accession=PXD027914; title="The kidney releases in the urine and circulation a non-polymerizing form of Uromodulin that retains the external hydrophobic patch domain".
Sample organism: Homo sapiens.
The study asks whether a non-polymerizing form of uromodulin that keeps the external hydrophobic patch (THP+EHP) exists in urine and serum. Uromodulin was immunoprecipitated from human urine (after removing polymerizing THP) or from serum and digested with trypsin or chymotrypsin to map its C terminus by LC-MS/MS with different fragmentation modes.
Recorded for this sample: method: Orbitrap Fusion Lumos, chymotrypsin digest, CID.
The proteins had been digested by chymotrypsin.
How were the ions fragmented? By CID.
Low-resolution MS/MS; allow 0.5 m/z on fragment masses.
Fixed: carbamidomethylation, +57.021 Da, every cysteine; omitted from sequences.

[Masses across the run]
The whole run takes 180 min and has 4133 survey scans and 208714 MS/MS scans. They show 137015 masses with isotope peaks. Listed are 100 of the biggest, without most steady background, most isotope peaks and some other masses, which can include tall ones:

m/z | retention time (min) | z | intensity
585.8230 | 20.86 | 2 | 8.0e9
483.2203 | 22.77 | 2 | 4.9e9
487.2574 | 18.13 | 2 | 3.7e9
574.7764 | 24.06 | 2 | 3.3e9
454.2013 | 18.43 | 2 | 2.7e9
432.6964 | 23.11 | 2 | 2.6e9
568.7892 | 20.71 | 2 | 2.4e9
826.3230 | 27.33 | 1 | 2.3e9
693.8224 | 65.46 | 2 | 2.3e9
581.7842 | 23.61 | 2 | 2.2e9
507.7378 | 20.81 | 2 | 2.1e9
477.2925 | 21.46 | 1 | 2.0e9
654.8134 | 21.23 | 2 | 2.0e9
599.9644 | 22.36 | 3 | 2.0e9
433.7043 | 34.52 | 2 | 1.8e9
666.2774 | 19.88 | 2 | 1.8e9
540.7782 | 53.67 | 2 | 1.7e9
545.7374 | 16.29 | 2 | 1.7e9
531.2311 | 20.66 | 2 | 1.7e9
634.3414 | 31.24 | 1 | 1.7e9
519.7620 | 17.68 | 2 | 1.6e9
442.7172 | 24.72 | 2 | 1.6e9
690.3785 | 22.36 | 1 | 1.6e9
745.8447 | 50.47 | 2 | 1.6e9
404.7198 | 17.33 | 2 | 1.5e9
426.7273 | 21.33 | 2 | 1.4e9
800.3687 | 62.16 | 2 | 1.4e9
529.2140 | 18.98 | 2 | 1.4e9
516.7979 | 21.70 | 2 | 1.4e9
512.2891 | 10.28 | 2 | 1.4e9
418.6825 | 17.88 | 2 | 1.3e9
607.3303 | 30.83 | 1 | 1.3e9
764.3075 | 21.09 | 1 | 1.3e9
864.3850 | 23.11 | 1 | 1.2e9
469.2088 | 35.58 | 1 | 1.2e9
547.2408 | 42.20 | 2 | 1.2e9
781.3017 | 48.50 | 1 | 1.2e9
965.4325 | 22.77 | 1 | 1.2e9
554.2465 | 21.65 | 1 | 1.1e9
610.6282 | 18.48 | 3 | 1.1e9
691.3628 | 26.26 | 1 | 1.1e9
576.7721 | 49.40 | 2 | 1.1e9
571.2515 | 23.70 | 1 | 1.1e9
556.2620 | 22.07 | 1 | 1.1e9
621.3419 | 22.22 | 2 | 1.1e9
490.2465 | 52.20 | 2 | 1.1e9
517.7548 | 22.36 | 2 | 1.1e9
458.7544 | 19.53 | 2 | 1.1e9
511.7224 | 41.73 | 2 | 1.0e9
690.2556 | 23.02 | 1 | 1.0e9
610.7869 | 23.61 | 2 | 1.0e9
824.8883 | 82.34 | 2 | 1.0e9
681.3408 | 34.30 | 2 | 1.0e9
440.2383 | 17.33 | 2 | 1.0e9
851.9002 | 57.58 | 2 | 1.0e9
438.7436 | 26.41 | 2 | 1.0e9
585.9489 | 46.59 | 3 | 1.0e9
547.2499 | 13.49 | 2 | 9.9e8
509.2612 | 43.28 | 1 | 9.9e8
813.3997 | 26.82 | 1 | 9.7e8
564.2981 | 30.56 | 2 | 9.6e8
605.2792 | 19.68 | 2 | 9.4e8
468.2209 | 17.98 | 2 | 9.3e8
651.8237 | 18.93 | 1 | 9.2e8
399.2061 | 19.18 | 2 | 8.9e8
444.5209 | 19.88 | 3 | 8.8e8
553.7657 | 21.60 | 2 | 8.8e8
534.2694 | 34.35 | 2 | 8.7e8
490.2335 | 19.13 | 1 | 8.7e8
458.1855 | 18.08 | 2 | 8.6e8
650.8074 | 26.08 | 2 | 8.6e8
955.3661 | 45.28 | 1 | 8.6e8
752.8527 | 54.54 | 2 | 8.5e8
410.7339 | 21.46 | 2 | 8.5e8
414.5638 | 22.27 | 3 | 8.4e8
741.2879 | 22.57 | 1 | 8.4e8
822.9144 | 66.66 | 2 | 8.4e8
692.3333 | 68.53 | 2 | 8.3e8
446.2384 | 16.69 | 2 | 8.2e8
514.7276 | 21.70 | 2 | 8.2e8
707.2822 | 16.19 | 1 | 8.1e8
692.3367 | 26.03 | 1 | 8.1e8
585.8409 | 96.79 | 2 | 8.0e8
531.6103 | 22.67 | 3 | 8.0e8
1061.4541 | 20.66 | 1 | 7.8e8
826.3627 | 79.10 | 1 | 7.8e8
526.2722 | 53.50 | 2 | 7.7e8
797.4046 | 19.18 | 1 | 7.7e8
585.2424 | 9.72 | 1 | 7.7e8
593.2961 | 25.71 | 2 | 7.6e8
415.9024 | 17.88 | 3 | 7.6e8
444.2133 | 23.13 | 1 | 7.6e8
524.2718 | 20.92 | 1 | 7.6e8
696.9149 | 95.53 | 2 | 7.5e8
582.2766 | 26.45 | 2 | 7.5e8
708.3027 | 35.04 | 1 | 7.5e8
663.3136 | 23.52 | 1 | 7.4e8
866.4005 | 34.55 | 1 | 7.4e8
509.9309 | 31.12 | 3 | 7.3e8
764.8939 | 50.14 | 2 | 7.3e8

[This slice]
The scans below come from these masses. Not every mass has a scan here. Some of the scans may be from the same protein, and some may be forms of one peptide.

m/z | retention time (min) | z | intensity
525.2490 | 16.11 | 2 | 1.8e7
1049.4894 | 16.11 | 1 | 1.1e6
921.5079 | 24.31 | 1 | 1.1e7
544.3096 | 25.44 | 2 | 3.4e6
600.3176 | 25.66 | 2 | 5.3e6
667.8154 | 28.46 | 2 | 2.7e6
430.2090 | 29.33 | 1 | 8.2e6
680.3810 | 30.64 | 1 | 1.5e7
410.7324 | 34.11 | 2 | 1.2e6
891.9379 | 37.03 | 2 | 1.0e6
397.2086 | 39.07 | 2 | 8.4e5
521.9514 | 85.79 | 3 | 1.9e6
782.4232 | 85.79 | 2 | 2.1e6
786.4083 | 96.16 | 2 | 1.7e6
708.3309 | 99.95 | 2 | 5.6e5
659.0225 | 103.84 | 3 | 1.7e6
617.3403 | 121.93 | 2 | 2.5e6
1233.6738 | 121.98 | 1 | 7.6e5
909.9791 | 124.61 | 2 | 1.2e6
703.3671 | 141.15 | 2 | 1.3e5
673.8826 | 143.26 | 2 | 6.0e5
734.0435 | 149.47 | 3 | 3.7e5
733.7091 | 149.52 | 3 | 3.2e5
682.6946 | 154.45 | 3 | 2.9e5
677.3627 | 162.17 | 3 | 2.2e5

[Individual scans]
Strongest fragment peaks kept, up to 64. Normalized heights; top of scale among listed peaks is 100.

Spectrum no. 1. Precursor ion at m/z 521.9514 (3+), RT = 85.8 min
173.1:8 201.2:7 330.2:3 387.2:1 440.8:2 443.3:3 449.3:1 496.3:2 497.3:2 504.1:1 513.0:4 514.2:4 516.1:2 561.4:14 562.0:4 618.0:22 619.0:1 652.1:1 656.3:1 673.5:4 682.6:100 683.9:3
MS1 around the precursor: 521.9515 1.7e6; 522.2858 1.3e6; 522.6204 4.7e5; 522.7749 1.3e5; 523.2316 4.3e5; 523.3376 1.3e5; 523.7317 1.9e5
Hits:
1) SLELAGLDEIGKRY, strong, 90%
From: Renin receptor (ATP6AP2, O75787)
Assigned peaks:
y10++	561.4
y11++	618.0
y12++	682.6
b2	201.2
b3	330.2
b4	443.3
y12-H2O++	673.5
b5-H2O	496.3
a2	173.1

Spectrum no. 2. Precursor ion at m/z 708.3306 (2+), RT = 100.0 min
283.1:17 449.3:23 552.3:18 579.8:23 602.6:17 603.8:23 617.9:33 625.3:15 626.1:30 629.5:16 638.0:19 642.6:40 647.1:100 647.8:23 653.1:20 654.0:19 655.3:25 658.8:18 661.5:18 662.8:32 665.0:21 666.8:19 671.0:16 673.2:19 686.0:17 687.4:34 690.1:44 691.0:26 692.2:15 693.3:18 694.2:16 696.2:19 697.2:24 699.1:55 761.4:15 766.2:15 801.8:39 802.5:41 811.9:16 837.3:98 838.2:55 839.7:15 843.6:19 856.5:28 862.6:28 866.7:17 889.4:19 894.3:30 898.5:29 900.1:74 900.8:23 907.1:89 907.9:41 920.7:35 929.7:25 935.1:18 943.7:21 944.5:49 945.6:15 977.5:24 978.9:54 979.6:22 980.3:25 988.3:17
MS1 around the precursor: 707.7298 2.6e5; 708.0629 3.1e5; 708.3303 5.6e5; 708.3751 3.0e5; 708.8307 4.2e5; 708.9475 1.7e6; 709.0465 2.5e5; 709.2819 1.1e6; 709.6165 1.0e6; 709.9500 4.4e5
Hits:
1) VDALQKFADDMY, strong, 90%
From: Renin receptor (ATP6AP2, O75787)
Assigned peaks:
y6	761.4
y7	889.4
y11++	658.8
b6	655.3
b7	802.5
b11++	617.9
b8-NH3	856.5
parent-H2O++	699.1

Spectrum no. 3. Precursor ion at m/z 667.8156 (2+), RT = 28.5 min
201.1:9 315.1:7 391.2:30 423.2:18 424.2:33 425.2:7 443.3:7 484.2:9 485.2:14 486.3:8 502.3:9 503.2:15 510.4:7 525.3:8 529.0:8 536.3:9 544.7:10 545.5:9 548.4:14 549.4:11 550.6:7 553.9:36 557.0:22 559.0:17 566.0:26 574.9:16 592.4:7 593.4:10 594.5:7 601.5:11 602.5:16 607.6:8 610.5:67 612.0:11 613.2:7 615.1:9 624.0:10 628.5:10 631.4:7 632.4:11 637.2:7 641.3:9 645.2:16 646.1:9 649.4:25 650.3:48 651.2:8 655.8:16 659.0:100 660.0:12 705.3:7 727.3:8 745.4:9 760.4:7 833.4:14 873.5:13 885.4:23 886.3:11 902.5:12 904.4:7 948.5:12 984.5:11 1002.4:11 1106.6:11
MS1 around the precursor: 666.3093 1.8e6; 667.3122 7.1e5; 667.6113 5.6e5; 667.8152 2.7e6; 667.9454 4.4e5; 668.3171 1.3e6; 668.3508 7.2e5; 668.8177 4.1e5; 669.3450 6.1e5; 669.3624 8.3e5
Hits:
1) DLGTDKDKEQW, very strong, 99%
From: L-lactate dehydrogenase A chain (LDHA, P00338)
Assigned peaks:
y5	705.3
y6	833.4
y7	948.5
y8++	525.3
y9	1106.6
y9++	553.9
y10++	610.5
b5	502.3
b7	745.4
b8	873.5
b9	1002.4
y2-H2O	315.1
b5-H2O	484.2
b7-H2O	727.3
b9-H2O	984.5
a2	201.1
parent-H2O++	659.0

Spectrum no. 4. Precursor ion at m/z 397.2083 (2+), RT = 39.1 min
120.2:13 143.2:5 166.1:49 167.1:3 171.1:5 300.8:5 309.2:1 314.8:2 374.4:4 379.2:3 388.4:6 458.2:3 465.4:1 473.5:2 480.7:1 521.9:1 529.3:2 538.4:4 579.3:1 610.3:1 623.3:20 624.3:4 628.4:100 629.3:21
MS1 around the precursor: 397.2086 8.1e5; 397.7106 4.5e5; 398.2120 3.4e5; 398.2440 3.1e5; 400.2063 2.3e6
Hits:
1) GIKDDVF, moderate, 70%
From: L-lactate dehydrogenase A chain (LDHA, P00338), if the peptide is right
Assigned peaks:
y1	166.1
y5	623.3
b2	171.1
b5	529.3
b6	628.4
b6-H2O	610.3
a2	143.2
parent-H2O++	388.4
F immonium	120.2
y5 isotope	624.3
b6 isotope	629.3

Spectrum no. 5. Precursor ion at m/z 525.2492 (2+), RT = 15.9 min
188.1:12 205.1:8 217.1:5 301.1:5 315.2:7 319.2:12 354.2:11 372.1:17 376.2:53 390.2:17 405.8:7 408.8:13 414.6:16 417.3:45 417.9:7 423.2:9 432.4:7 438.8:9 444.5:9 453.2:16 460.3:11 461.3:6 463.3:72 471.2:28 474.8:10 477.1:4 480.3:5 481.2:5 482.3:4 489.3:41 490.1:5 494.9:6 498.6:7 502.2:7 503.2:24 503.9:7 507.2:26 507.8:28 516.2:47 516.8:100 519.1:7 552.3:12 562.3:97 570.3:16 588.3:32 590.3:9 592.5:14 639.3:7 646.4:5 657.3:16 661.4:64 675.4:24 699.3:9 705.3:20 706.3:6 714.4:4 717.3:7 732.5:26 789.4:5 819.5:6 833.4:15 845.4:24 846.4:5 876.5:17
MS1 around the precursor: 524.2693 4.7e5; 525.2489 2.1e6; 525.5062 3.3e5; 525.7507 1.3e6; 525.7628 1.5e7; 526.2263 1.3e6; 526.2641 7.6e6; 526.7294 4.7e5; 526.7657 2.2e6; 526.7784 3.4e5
Against scan 3, this peptide measures about 285.13 Da lighter. Recurring here: that scan's y5 and y6. Moved by the same mass: scan 3's b5 to 217.1 (b2 here), b7 to 460.3 (b4 here), b8 to 588.3 (b5 here), b9 to 717.3 (b6 here).
Hits:
1) TDKDKEQW, very strong, 99%
From: L-lactate dehydrogenase A chain (LDHA, P00338)
Assigned peaks:
y1	205.1
y4	590.3
y5	705.3
y6	833.4
y6++	417.3
y7++	474.8
b2	217.1
b4	460.3
b5	588.3
b6	717.3
b7	845.4
y2-H2O	315.2
b5-H2O	570.3
b6-H2O	699.3
parent-H2O++	516.2
y5 isotope	706.3
b7 isotope	846.4

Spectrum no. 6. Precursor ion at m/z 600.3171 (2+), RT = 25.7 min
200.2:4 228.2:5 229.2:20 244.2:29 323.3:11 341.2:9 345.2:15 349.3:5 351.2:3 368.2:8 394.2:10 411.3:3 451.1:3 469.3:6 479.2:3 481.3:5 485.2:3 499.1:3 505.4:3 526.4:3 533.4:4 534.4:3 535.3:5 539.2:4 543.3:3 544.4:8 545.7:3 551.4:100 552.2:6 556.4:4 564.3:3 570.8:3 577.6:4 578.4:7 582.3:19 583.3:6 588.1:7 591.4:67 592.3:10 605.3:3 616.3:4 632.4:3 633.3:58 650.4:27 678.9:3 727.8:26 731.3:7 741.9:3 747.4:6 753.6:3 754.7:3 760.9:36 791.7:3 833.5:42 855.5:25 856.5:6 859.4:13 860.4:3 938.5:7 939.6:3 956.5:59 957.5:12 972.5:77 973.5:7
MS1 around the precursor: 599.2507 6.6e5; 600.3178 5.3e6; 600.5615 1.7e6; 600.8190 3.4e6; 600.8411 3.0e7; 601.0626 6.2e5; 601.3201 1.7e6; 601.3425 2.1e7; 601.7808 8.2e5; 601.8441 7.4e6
Hits:
1) NLLKEEQTPQ, very strong, 99%
From: L-lactate dehydrogenase A chain (LDHA, P00338)
Assigned peaks:
y2	244.2
y3	345.2
y6	731.3
y7	859.4
y8	972.5
y9++	543.3
b2	228.2
b3	341.2
b4	469.3
b7	855.5
b8	956.5
b3-H2O	323.3
b8-H2O	938.5
a2	200.2
parent-H2O++	591.4
b7 isotope	856.5
y7 isotope	860.4
b8 isotope	957.5
y8 isotope	973.5

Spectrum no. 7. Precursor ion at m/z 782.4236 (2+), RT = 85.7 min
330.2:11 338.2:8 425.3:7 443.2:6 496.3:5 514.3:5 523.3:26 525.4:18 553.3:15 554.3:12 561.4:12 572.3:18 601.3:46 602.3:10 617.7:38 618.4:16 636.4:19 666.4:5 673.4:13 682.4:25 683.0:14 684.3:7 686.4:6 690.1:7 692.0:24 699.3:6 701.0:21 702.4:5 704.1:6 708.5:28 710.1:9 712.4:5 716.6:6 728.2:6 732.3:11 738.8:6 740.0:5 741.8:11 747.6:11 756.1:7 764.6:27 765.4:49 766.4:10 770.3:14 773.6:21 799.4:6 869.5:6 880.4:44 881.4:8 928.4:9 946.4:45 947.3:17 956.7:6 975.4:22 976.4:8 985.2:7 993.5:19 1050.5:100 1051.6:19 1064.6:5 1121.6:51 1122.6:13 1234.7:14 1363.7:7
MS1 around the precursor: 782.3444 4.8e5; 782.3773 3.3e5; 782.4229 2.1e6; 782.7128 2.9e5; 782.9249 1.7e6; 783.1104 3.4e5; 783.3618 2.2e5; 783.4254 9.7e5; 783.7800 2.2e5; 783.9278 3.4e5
Same neutral mass as scan 1, at another charge and at about the same time. The peaks in common include scan 1's b3, b4, y10++, y11++ and y12++.
Hits:
1) SLELAGLDEIGKRY, very strong, 99%
From: Renin receptor (ATP6AP2, O75787)
Assigned peaks:
y2	338.2
y4	523.3
y5	636.4
y6	765.4
y7	880.4
y8	993.5
y9	1050.5
y10	1121.6
y10++	561.4
y11	1234.7
y11++	617.7
y12	1363.7
y12++	682.4
b3	330.2
b4	443.2
b5	514.3
b7	684.3
b8	799.4
b9	928.4
b13++	692.0
y5-H2O	618.4
y12-H2O++	673.4
b4-H2O	425.3
b5-H2O	496.3
b6-H2O	553.3
b7-H2O	666.4
parent-H2O++	773.6
y6 isotope	766.4
y7 isotope	881.4
y9 isotope	1051.6
y10 isotope	1122.6

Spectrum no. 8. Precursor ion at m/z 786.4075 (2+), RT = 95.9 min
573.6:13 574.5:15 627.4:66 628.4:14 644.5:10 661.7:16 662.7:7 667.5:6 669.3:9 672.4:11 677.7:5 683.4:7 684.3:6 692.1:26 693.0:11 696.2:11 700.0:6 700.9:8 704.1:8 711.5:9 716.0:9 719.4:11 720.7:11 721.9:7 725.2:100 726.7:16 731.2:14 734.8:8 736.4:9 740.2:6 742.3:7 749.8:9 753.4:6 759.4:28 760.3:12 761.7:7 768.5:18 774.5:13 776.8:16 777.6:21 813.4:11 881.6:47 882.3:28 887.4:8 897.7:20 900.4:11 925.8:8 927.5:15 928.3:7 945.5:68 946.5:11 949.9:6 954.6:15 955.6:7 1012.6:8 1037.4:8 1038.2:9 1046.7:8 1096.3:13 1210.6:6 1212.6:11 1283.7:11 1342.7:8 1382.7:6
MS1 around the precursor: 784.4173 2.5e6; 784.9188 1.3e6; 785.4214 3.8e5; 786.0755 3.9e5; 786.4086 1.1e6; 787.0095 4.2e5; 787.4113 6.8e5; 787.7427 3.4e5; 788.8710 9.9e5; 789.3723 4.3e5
Hits:
1) SVKEDLSWPGLAVGN, very strong, 99%
From: Renin receptor (ATP6AP2, O75787)
Assigned peaks:
y7	627.4
y8	813.4
y9	900.4
b6	672.4
b7	759.4
b8	945.5
b11	1212.6
b12	1283.7
b13	1382.7
b7-NH3	742.3
b8-H2O	927.5
parent-H2O++	777.6
y7 isotope	628.4
b7 isotope	760.3
b8 isotope	946.5

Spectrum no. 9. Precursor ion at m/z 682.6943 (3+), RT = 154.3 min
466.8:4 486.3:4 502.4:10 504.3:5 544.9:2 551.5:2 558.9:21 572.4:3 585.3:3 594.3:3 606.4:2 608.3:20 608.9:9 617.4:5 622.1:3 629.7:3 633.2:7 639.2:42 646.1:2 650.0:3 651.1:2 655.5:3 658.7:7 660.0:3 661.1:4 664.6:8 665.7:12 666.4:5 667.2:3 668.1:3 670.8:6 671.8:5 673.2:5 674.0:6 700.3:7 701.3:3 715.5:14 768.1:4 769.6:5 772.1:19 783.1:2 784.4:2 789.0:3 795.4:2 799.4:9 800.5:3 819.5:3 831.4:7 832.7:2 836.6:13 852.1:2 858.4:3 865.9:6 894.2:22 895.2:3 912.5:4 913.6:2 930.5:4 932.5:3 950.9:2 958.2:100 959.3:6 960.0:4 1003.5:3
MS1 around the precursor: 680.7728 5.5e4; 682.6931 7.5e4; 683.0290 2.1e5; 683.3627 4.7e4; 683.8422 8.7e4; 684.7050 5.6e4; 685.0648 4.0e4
Hits:
1) M[Oxidation]KDLADELALVDVIEDKL, very strong, 99%
From: L-lactate dehydrogenase A chain (LDHA, P00338)
Assigned peaks:
y5	617.4
y7	831.4
y8	930.5
b8	932.5
b9	1003.5
b9++	502.4
b10++	558.9
b11++	608.3
b12++	665.7
b13++	715.5
b15++	836.6
b16++	894.2
b17++	958.2
b17+++	639.2
y14++ or b14++	772.1

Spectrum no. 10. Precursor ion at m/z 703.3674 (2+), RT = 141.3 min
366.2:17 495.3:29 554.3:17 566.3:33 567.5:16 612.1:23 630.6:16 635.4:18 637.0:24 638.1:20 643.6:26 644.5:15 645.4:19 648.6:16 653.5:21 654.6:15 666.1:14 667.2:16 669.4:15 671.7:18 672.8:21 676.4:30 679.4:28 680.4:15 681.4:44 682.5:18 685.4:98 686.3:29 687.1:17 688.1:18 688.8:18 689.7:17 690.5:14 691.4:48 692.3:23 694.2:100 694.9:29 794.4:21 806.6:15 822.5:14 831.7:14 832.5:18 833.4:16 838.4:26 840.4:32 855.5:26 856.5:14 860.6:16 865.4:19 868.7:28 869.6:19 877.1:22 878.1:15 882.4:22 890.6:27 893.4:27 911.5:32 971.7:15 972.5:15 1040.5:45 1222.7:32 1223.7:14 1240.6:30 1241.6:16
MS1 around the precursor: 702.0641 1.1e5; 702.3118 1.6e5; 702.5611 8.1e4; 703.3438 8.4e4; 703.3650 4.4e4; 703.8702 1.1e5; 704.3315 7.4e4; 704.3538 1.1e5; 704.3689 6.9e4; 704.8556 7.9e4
Hits:
1) AIGLSVADLAESIM[Oxidation], very strong, 99%
From: L-lactate dehydrogenase A chain (LDHA, P00338)
Assigned peaks:
y3	366.2
y4	495.3
y5	566.3
y6	679.4
y7	794.4
y8	865.4
b9	840.4
b10	911.5
b11	1040.5
b13	1240.6
b9-H2O	822.5
b10-H2O	893.4
b13-H2O	1222.7
parent-H2O++	694.2
y5 isotope	567.5
y6 isotope	680.4
b13-H2O isotope	1223.7
b13 isotope	1241.6

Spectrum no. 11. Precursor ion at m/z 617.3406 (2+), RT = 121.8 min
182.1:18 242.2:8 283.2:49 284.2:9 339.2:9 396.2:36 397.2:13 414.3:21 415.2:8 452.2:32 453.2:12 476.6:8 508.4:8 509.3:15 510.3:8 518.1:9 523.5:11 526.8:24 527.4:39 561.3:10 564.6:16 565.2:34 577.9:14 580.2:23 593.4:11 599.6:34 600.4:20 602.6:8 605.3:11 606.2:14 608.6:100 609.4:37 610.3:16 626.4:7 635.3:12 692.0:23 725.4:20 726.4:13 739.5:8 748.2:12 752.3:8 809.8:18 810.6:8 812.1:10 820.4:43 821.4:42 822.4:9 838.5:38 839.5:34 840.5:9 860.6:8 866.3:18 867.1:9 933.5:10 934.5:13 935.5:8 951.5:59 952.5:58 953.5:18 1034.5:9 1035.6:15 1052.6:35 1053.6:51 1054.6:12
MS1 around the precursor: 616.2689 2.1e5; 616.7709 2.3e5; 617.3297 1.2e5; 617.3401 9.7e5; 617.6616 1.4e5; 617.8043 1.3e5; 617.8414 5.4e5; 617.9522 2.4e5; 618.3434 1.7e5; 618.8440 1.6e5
Hits:
1) IVSNPVDILTY, very strong, 99%
From: L-lactate dehydrogenase A chain (LDHA, P00338) (or a close relative)
Assigned peaks:
y1	182.1
y2	283.2
y3	396.2
y4	509.3
y7	820.4
b4	414.3
b7	725.4
b8	838.5
b9	951.5
b10	1052.6
b6-NH3	593.4
b9-H2O	933.5
b10-H2O	1034.5
b10-NH3	1035.6
y8 or b9-NH3	934.5
parent-H2O++	608.6
b4 isotope	415.2

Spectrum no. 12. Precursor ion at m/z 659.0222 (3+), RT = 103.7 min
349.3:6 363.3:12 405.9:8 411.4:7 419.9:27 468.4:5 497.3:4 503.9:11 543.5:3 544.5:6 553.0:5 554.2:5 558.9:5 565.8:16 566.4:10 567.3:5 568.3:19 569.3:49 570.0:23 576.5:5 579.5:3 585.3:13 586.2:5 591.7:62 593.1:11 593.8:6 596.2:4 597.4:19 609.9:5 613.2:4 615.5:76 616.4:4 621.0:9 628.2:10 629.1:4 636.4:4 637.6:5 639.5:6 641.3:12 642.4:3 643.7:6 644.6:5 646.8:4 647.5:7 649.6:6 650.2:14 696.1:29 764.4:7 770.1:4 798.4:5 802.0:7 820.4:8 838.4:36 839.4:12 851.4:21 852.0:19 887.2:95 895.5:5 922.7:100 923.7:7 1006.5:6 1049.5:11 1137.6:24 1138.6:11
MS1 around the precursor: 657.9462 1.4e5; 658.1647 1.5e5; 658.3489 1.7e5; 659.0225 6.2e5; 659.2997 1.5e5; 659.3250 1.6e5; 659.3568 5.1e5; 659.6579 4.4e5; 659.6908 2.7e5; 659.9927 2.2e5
Hits:
1) RNGNWPIPGERIPDVAAL, very strong, 99%
From: Renin receptor (ATP6AP2, O75787)
Assigned peaks:
y6	585.3
y11	1137.6
y11++	569.3
b5	628.2
b6++	363.3
b7	838.4
b7++	419.9
b11++	639.5
b12++	696.1
b14++	802.0
b15++	851.4
b16++	887.2
b16+++	591.7
b17++	922.7
b17+++	615.5
b7-H2O	820.4
b15+++ or y6-NH3	568.3
y6 isotope	586.2
b5 isotope	629.1
b7 isotope	839.4
y11 isotope	1138.6

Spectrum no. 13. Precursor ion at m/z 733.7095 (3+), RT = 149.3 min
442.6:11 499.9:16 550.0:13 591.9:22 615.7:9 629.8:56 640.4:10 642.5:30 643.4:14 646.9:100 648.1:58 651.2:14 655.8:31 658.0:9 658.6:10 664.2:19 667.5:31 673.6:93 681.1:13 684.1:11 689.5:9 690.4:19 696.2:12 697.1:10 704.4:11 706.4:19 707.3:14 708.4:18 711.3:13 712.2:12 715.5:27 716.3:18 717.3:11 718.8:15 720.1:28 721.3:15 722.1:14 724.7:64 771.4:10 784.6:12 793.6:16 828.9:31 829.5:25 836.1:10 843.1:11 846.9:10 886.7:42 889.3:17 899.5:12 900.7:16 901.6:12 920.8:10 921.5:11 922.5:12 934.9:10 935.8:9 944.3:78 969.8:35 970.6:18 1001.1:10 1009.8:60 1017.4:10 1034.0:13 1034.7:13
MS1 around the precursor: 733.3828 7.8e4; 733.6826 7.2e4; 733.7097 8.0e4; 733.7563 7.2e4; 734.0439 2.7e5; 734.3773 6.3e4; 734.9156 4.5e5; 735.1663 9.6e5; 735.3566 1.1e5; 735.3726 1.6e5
Hits:
1) RDASKILVDALQKFADDMY, very strong, 99%
From: Renin receptor (ATP6AP2, O75787)
Assigned peaks:
y7	889.3
y8	1017.4
y12++	708.4
b9++	499.9
b11++	591.9
b12++	655.8
b13++	720.1
b14++	793.6
b15++	828.9
b16++	886.7
b17++	944.3
b17+++	629.8
b18++	1009.8
b18+++	673.6
b12-H2O++	646.9
b7 or b14-H2O++	784.6

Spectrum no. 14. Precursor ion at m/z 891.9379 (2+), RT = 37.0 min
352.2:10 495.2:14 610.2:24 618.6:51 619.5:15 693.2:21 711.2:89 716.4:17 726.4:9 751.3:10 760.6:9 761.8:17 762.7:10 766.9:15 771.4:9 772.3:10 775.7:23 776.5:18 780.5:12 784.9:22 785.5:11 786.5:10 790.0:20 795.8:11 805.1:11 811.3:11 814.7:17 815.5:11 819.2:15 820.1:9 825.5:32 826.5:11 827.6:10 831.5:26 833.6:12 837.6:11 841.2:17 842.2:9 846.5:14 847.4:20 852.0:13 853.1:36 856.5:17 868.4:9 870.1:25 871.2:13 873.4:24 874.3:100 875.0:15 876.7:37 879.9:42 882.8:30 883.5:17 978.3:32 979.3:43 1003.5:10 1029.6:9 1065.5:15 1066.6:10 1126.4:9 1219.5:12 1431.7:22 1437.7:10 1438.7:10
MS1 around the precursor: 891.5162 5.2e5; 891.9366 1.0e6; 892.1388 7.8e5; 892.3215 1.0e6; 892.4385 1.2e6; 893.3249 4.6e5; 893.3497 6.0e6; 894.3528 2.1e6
Hits:
1) TLHPDLGTDKDKEQW, moderate, 75%
From: L-lactate dehydrogenase A chain (LDHA, P00338), if the peptide is right
Assigned peaks:
y6	833.6
y10	1219.5
y12	1431.7
y13++	784.9
b3	352.2
b7-H2O or y12++	716.4
parent-H2O++	882.8

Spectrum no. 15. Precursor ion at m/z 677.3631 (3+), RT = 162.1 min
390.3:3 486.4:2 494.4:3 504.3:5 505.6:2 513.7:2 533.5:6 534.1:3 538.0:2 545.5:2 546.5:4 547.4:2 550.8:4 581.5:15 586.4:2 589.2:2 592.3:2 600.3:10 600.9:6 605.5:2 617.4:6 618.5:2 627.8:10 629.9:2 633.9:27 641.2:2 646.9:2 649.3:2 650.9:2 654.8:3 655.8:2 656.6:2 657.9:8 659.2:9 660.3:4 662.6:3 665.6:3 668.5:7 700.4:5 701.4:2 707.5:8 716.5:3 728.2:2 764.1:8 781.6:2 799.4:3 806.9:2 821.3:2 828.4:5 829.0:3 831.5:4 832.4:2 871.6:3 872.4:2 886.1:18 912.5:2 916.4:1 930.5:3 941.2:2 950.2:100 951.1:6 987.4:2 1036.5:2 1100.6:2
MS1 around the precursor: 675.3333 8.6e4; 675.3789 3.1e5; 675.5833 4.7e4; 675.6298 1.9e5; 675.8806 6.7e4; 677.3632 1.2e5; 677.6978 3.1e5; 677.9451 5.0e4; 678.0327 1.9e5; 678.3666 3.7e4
Against scan 9, the neutral mass is about 15.99 Da lighter. The peaks in common include that scan's y5, y7 and y8. Shifted by that mass, divided by the ion's charge: that scan's b9++ to 494.4, b10++ to 550.8, b12++ to 657.9, b13++ to 707.5.
Hits:
1) MKDLADELALVDVIEDKL, very strong, 99%
From: L-lactate dehydrogenase A chain (LDHA, P00338)
Assigned peaks:
y4	504.3
y5	617.4
y6	716.5
y7	831.5
y8	930.5
b9++	494.4
b10++	550.8
b12++	657.9
b13++	707.5
y8-H2O	912.5
b11++ or y5-NH3	600.3
y17-H2O+++ or b17-H2O+++	627.8
y17+++ or b17+++	633.9
y16++ or b16++	886.1
y17++ or b17++	950.2
y5 isotope	618.5
y7 isotope	832.4

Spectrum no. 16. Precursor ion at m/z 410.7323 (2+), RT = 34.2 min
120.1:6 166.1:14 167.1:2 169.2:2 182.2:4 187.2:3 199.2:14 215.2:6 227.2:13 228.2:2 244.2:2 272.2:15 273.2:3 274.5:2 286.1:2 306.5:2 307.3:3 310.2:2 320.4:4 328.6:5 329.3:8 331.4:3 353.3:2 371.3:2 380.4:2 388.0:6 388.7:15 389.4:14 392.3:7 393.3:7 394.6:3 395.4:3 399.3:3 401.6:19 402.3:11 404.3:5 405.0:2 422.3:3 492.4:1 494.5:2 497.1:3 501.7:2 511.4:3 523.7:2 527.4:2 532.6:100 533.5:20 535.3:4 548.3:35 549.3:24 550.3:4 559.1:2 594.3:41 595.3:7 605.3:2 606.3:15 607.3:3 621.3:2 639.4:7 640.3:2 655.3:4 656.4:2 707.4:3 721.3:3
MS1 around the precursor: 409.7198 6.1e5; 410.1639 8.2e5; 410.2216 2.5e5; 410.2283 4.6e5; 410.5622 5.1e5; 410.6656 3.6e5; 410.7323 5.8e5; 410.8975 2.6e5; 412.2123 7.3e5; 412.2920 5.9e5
Hits:
1) VDALQKF, strong, 90%
From: Renin receptor (ATP6AP2, O75787)
Assigned peaks:
y1	166.1
y3	422.3
y4	535.3
y5	606.3
y6	721.3
b2	215.2
b3	286.1
b4	399.3
b5	527.4
b6	655.3
y3-H2O	404.3
a2	187.2
parent-H2O++	401.6
F immonium	120.1
y5 isotope	607.3
b6 isotope	656.4

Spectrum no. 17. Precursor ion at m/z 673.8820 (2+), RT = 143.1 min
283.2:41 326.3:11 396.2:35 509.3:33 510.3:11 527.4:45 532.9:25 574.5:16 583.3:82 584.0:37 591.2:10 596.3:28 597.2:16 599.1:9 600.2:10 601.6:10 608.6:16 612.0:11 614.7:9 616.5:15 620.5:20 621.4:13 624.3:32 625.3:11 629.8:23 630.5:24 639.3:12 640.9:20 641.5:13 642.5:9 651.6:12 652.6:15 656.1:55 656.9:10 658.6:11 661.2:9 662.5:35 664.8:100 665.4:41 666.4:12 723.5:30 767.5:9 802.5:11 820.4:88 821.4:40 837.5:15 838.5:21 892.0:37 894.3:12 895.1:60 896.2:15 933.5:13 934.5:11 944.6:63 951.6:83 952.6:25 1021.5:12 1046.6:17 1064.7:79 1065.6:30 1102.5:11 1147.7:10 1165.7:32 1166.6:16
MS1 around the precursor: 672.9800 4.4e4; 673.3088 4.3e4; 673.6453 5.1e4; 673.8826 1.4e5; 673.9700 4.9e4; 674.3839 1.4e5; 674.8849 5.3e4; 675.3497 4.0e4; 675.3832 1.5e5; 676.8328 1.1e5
Compared with scan 11, the neutral mass is about 113.08 Da heavier. Recurring here: scan 11's y2, y3, y4 and y7. Shifted by that mass: that scan's b4 to 527.4 (b5 here), b7 to 838.5 (b8 here), b8 to 951.6 (b9 here), b9 to 1064.7 (b10 here), b10 to 1165.7 (b11 here).
Hits:
1) LIVSNPVDILTY, strong, 85%
2) IIVSNPVDILTY, very weak, 10%
From: L-lactate dehydrogenase A chain (LDHA, P00338) (or a close relative)
Assigned peaks for the first candidate:
y2	283.2
y3	396.2
y4	509.3
y7	820.4
y9	1021.5
b3	326.3
b5	527.4
b8	838.5
b9	951.6
b10	1064.7
b11	1165.7
y7-H2O	802.5
b9-H2O	933.5
b10-H2O	1046.6
b11-H2O	1147.7
y5 or b6	624.3
y6 or b7	723.5
parent-H2O++	664.8
y7 isotope	821.4
b9 isotope	952.6
b10 isotope	1065.6
b11 isotope	1166.6

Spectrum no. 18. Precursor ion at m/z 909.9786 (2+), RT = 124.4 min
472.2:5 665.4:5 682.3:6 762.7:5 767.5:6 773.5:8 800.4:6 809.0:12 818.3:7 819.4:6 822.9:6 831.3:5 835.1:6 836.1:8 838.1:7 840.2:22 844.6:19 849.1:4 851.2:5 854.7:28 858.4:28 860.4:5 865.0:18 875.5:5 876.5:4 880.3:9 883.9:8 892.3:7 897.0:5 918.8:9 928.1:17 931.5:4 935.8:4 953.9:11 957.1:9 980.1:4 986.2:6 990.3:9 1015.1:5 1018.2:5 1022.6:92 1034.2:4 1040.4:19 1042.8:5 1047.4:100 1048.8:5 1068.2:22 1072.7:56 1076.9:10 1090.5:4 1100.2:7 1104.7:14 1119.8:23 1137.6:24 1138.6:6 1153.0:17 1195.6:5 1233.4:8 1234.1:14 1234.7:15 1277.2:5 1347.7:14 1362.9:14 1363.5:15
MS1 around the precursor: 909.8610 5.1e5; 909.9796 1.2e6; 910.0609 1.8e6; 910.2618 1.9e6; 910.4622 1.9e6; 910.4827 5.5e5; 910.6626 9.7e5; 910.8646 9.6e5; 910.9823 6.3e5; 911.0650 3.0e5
Relative to scan 12, this peptide measures about 156.10 Da lighter. Recurring here: scan 12's y11. Shifted by that mass, divided by the ion's charge: scan 12's b5 to 472.2 (b4 here), b7 to 682.3 (b6 here), b16++ to 809.0 (b15++ here).
Hits:
1) NGNWPIPGERIPDVAAL, very strong, 99%
From: Renin receptor (ATP6AP2, O75787)
Assigned peaks:
y11	1137.6
y13	1347.7
y14++	767.5
b4	472.2
b6	682.3
b11	1234.7
b15++	809.0
y10-H2O	1022.6
b8-H2O	818.3
y11 isotope	1138.6

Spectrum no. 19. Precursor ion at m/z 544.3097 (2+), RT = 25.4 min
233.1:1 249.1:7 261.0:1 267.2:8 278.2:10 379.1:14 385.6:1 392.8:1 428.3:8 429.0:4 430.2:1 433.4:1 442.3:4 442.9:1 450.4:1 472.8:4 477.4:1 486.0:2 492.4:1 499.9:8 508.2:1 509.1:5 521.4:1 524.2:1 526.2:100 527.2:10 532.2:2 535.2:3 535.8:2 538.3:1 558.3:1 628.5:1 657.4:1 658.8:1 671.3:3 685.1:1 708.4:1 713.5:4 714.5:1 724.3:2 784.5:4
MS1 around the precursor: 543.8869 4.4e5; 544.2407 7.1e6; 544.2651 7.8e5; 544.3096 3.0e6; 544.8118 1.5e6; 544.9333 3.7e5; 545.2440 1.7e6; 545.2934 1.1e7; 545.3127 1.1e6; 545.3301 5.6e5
Hits:
1) RDASKILVDA, strong, 90%
From: Renin receptor (ATP6AP2, O75787)
Assigned peaks:
b6	671.3
b7	784.5
b8++	442.3
b9++	499.9

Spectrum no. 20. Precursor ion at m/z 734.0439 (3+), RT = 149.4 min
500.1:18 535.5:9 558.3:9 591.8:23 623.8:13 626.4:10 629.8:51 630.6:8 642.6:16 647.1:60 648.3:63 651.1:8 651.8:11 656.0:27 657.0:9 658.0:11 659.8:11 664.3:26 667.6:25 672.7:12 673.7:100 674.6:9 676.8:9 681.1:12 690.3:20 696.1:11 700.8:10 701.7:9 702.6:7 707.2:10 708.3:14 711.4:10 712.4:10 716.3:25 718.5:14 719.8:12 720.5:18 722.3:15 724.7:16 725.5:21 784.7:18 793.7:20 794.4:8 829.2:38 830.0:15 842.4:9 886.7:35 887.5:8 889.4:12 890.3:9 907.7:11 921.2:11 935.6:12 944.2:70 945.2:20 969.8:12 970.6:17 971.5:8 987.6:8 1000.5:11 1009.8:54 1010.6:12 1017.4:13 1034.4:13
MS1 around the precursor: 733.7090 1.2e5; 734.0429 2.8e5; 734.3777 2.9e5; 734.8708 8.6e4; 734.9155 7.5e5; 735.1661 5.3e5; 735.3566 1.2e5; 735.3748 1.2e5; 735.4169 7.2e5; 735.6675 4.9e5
Hits:
1) RDASKILVDALQKFADDMY picked at isotope +1, very strong, 99%
From: Renin receptor (ATP6AP2, O75787)
Assigned peaks:
y7	889.4
y8	1017.4
y12++	708.3
b5	558.3
b9++	500.1
b10++	535.5
b12++	656.0
b14++	793.7
b15++	829.2
b16++	886.7
b17++	944.2
b17+++	629.8
b18++	1009.8
b18+++	673.7
b12-H2O++	647.1

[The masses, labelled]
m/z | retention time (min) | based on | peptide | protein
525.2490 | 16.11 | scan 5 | TDKDKEQW | LDHA
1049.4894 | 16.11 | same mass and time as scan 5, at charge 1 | TDKDKEQW | LDHA
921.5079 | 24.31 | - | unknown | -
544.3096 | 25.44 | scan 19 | RDASKILVDA | ATP6AP2
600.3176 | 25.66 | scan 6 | NLLKEEQTPQ | LDHA
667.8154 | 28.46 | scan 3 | DLGTDKDKEQW | LDHA
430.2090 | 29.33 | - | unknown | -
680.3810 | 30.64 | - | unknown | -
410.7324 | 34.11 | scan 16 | VDALQKF | ATP6AP2
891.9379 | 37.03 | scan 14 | TLHPDLGTDKDKEQW (uncertain) | LDHA, if the peptide is right
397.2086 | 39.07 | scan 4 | GIKDDVF (uncertain) | LDHA, if the peptide is right
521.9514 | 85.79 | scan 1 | SLELAGLDEIGKRY | ATP6AP2
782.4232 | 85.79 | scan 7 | SLELAGLDEIGKRY | ATP6AP2
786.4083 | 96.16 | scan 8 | SVKEDLSWPGLAVGN | ATP6AP2
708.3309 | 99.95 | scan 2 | VDALQKFADDMY | ATP6AP2
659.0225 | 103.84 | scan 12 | RNGNWPIPGERIPDVAAL | ATP6AP2
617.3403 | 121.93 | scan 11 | IVSNPVDILTY | LDHA (or a close relative)
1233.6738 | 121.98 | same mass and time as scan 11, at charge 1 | IVSNPVDILTY | LDHA (or a close relative)
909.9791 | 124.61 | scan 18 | NGNWPIPGERIPDVAAL | ATP6AP2
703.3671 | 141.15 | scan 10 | AIGLSVADLAESIM[Oxidation] | LDHA
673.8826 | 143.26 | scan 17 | LIVSNPVDILTY | LDHA (or a close relative)
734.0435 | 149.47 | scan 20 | RDASKILVDALQKFADDMY picked at isotope +1 | ATP6AP2
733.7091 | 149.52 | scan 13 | RDASKILVDALQKFADDMY | ATP6AP2
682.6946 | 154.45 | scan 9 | M[Oxidation]KDLADELALVDVIEDKL | LDHA
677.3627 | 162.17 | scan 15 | MKDLADELALVDVIEDKL | LDHA

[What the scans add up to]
- Scans 1, 2, 7, 8, 12, 13, 16, 18, 19 and 20: 8 peptides of Renin receptor (ATP6AP2, O75787). These scans cover residues 31-48, 53-67, 213-226 and 234-252 of its 350 residues.
- Scans 3, 5, 6, 9, 10, 11, 15 and 17: 7 peptides of L-lactate dehydrogenase A chain (LDHA, P00338). These scans cover residues 11-20, 41-58, 134-145, 217-227 and 251-264 of its 332 residues. 2 of the peptides could also come from a close relative. Scans 4 and 14 may belong here too.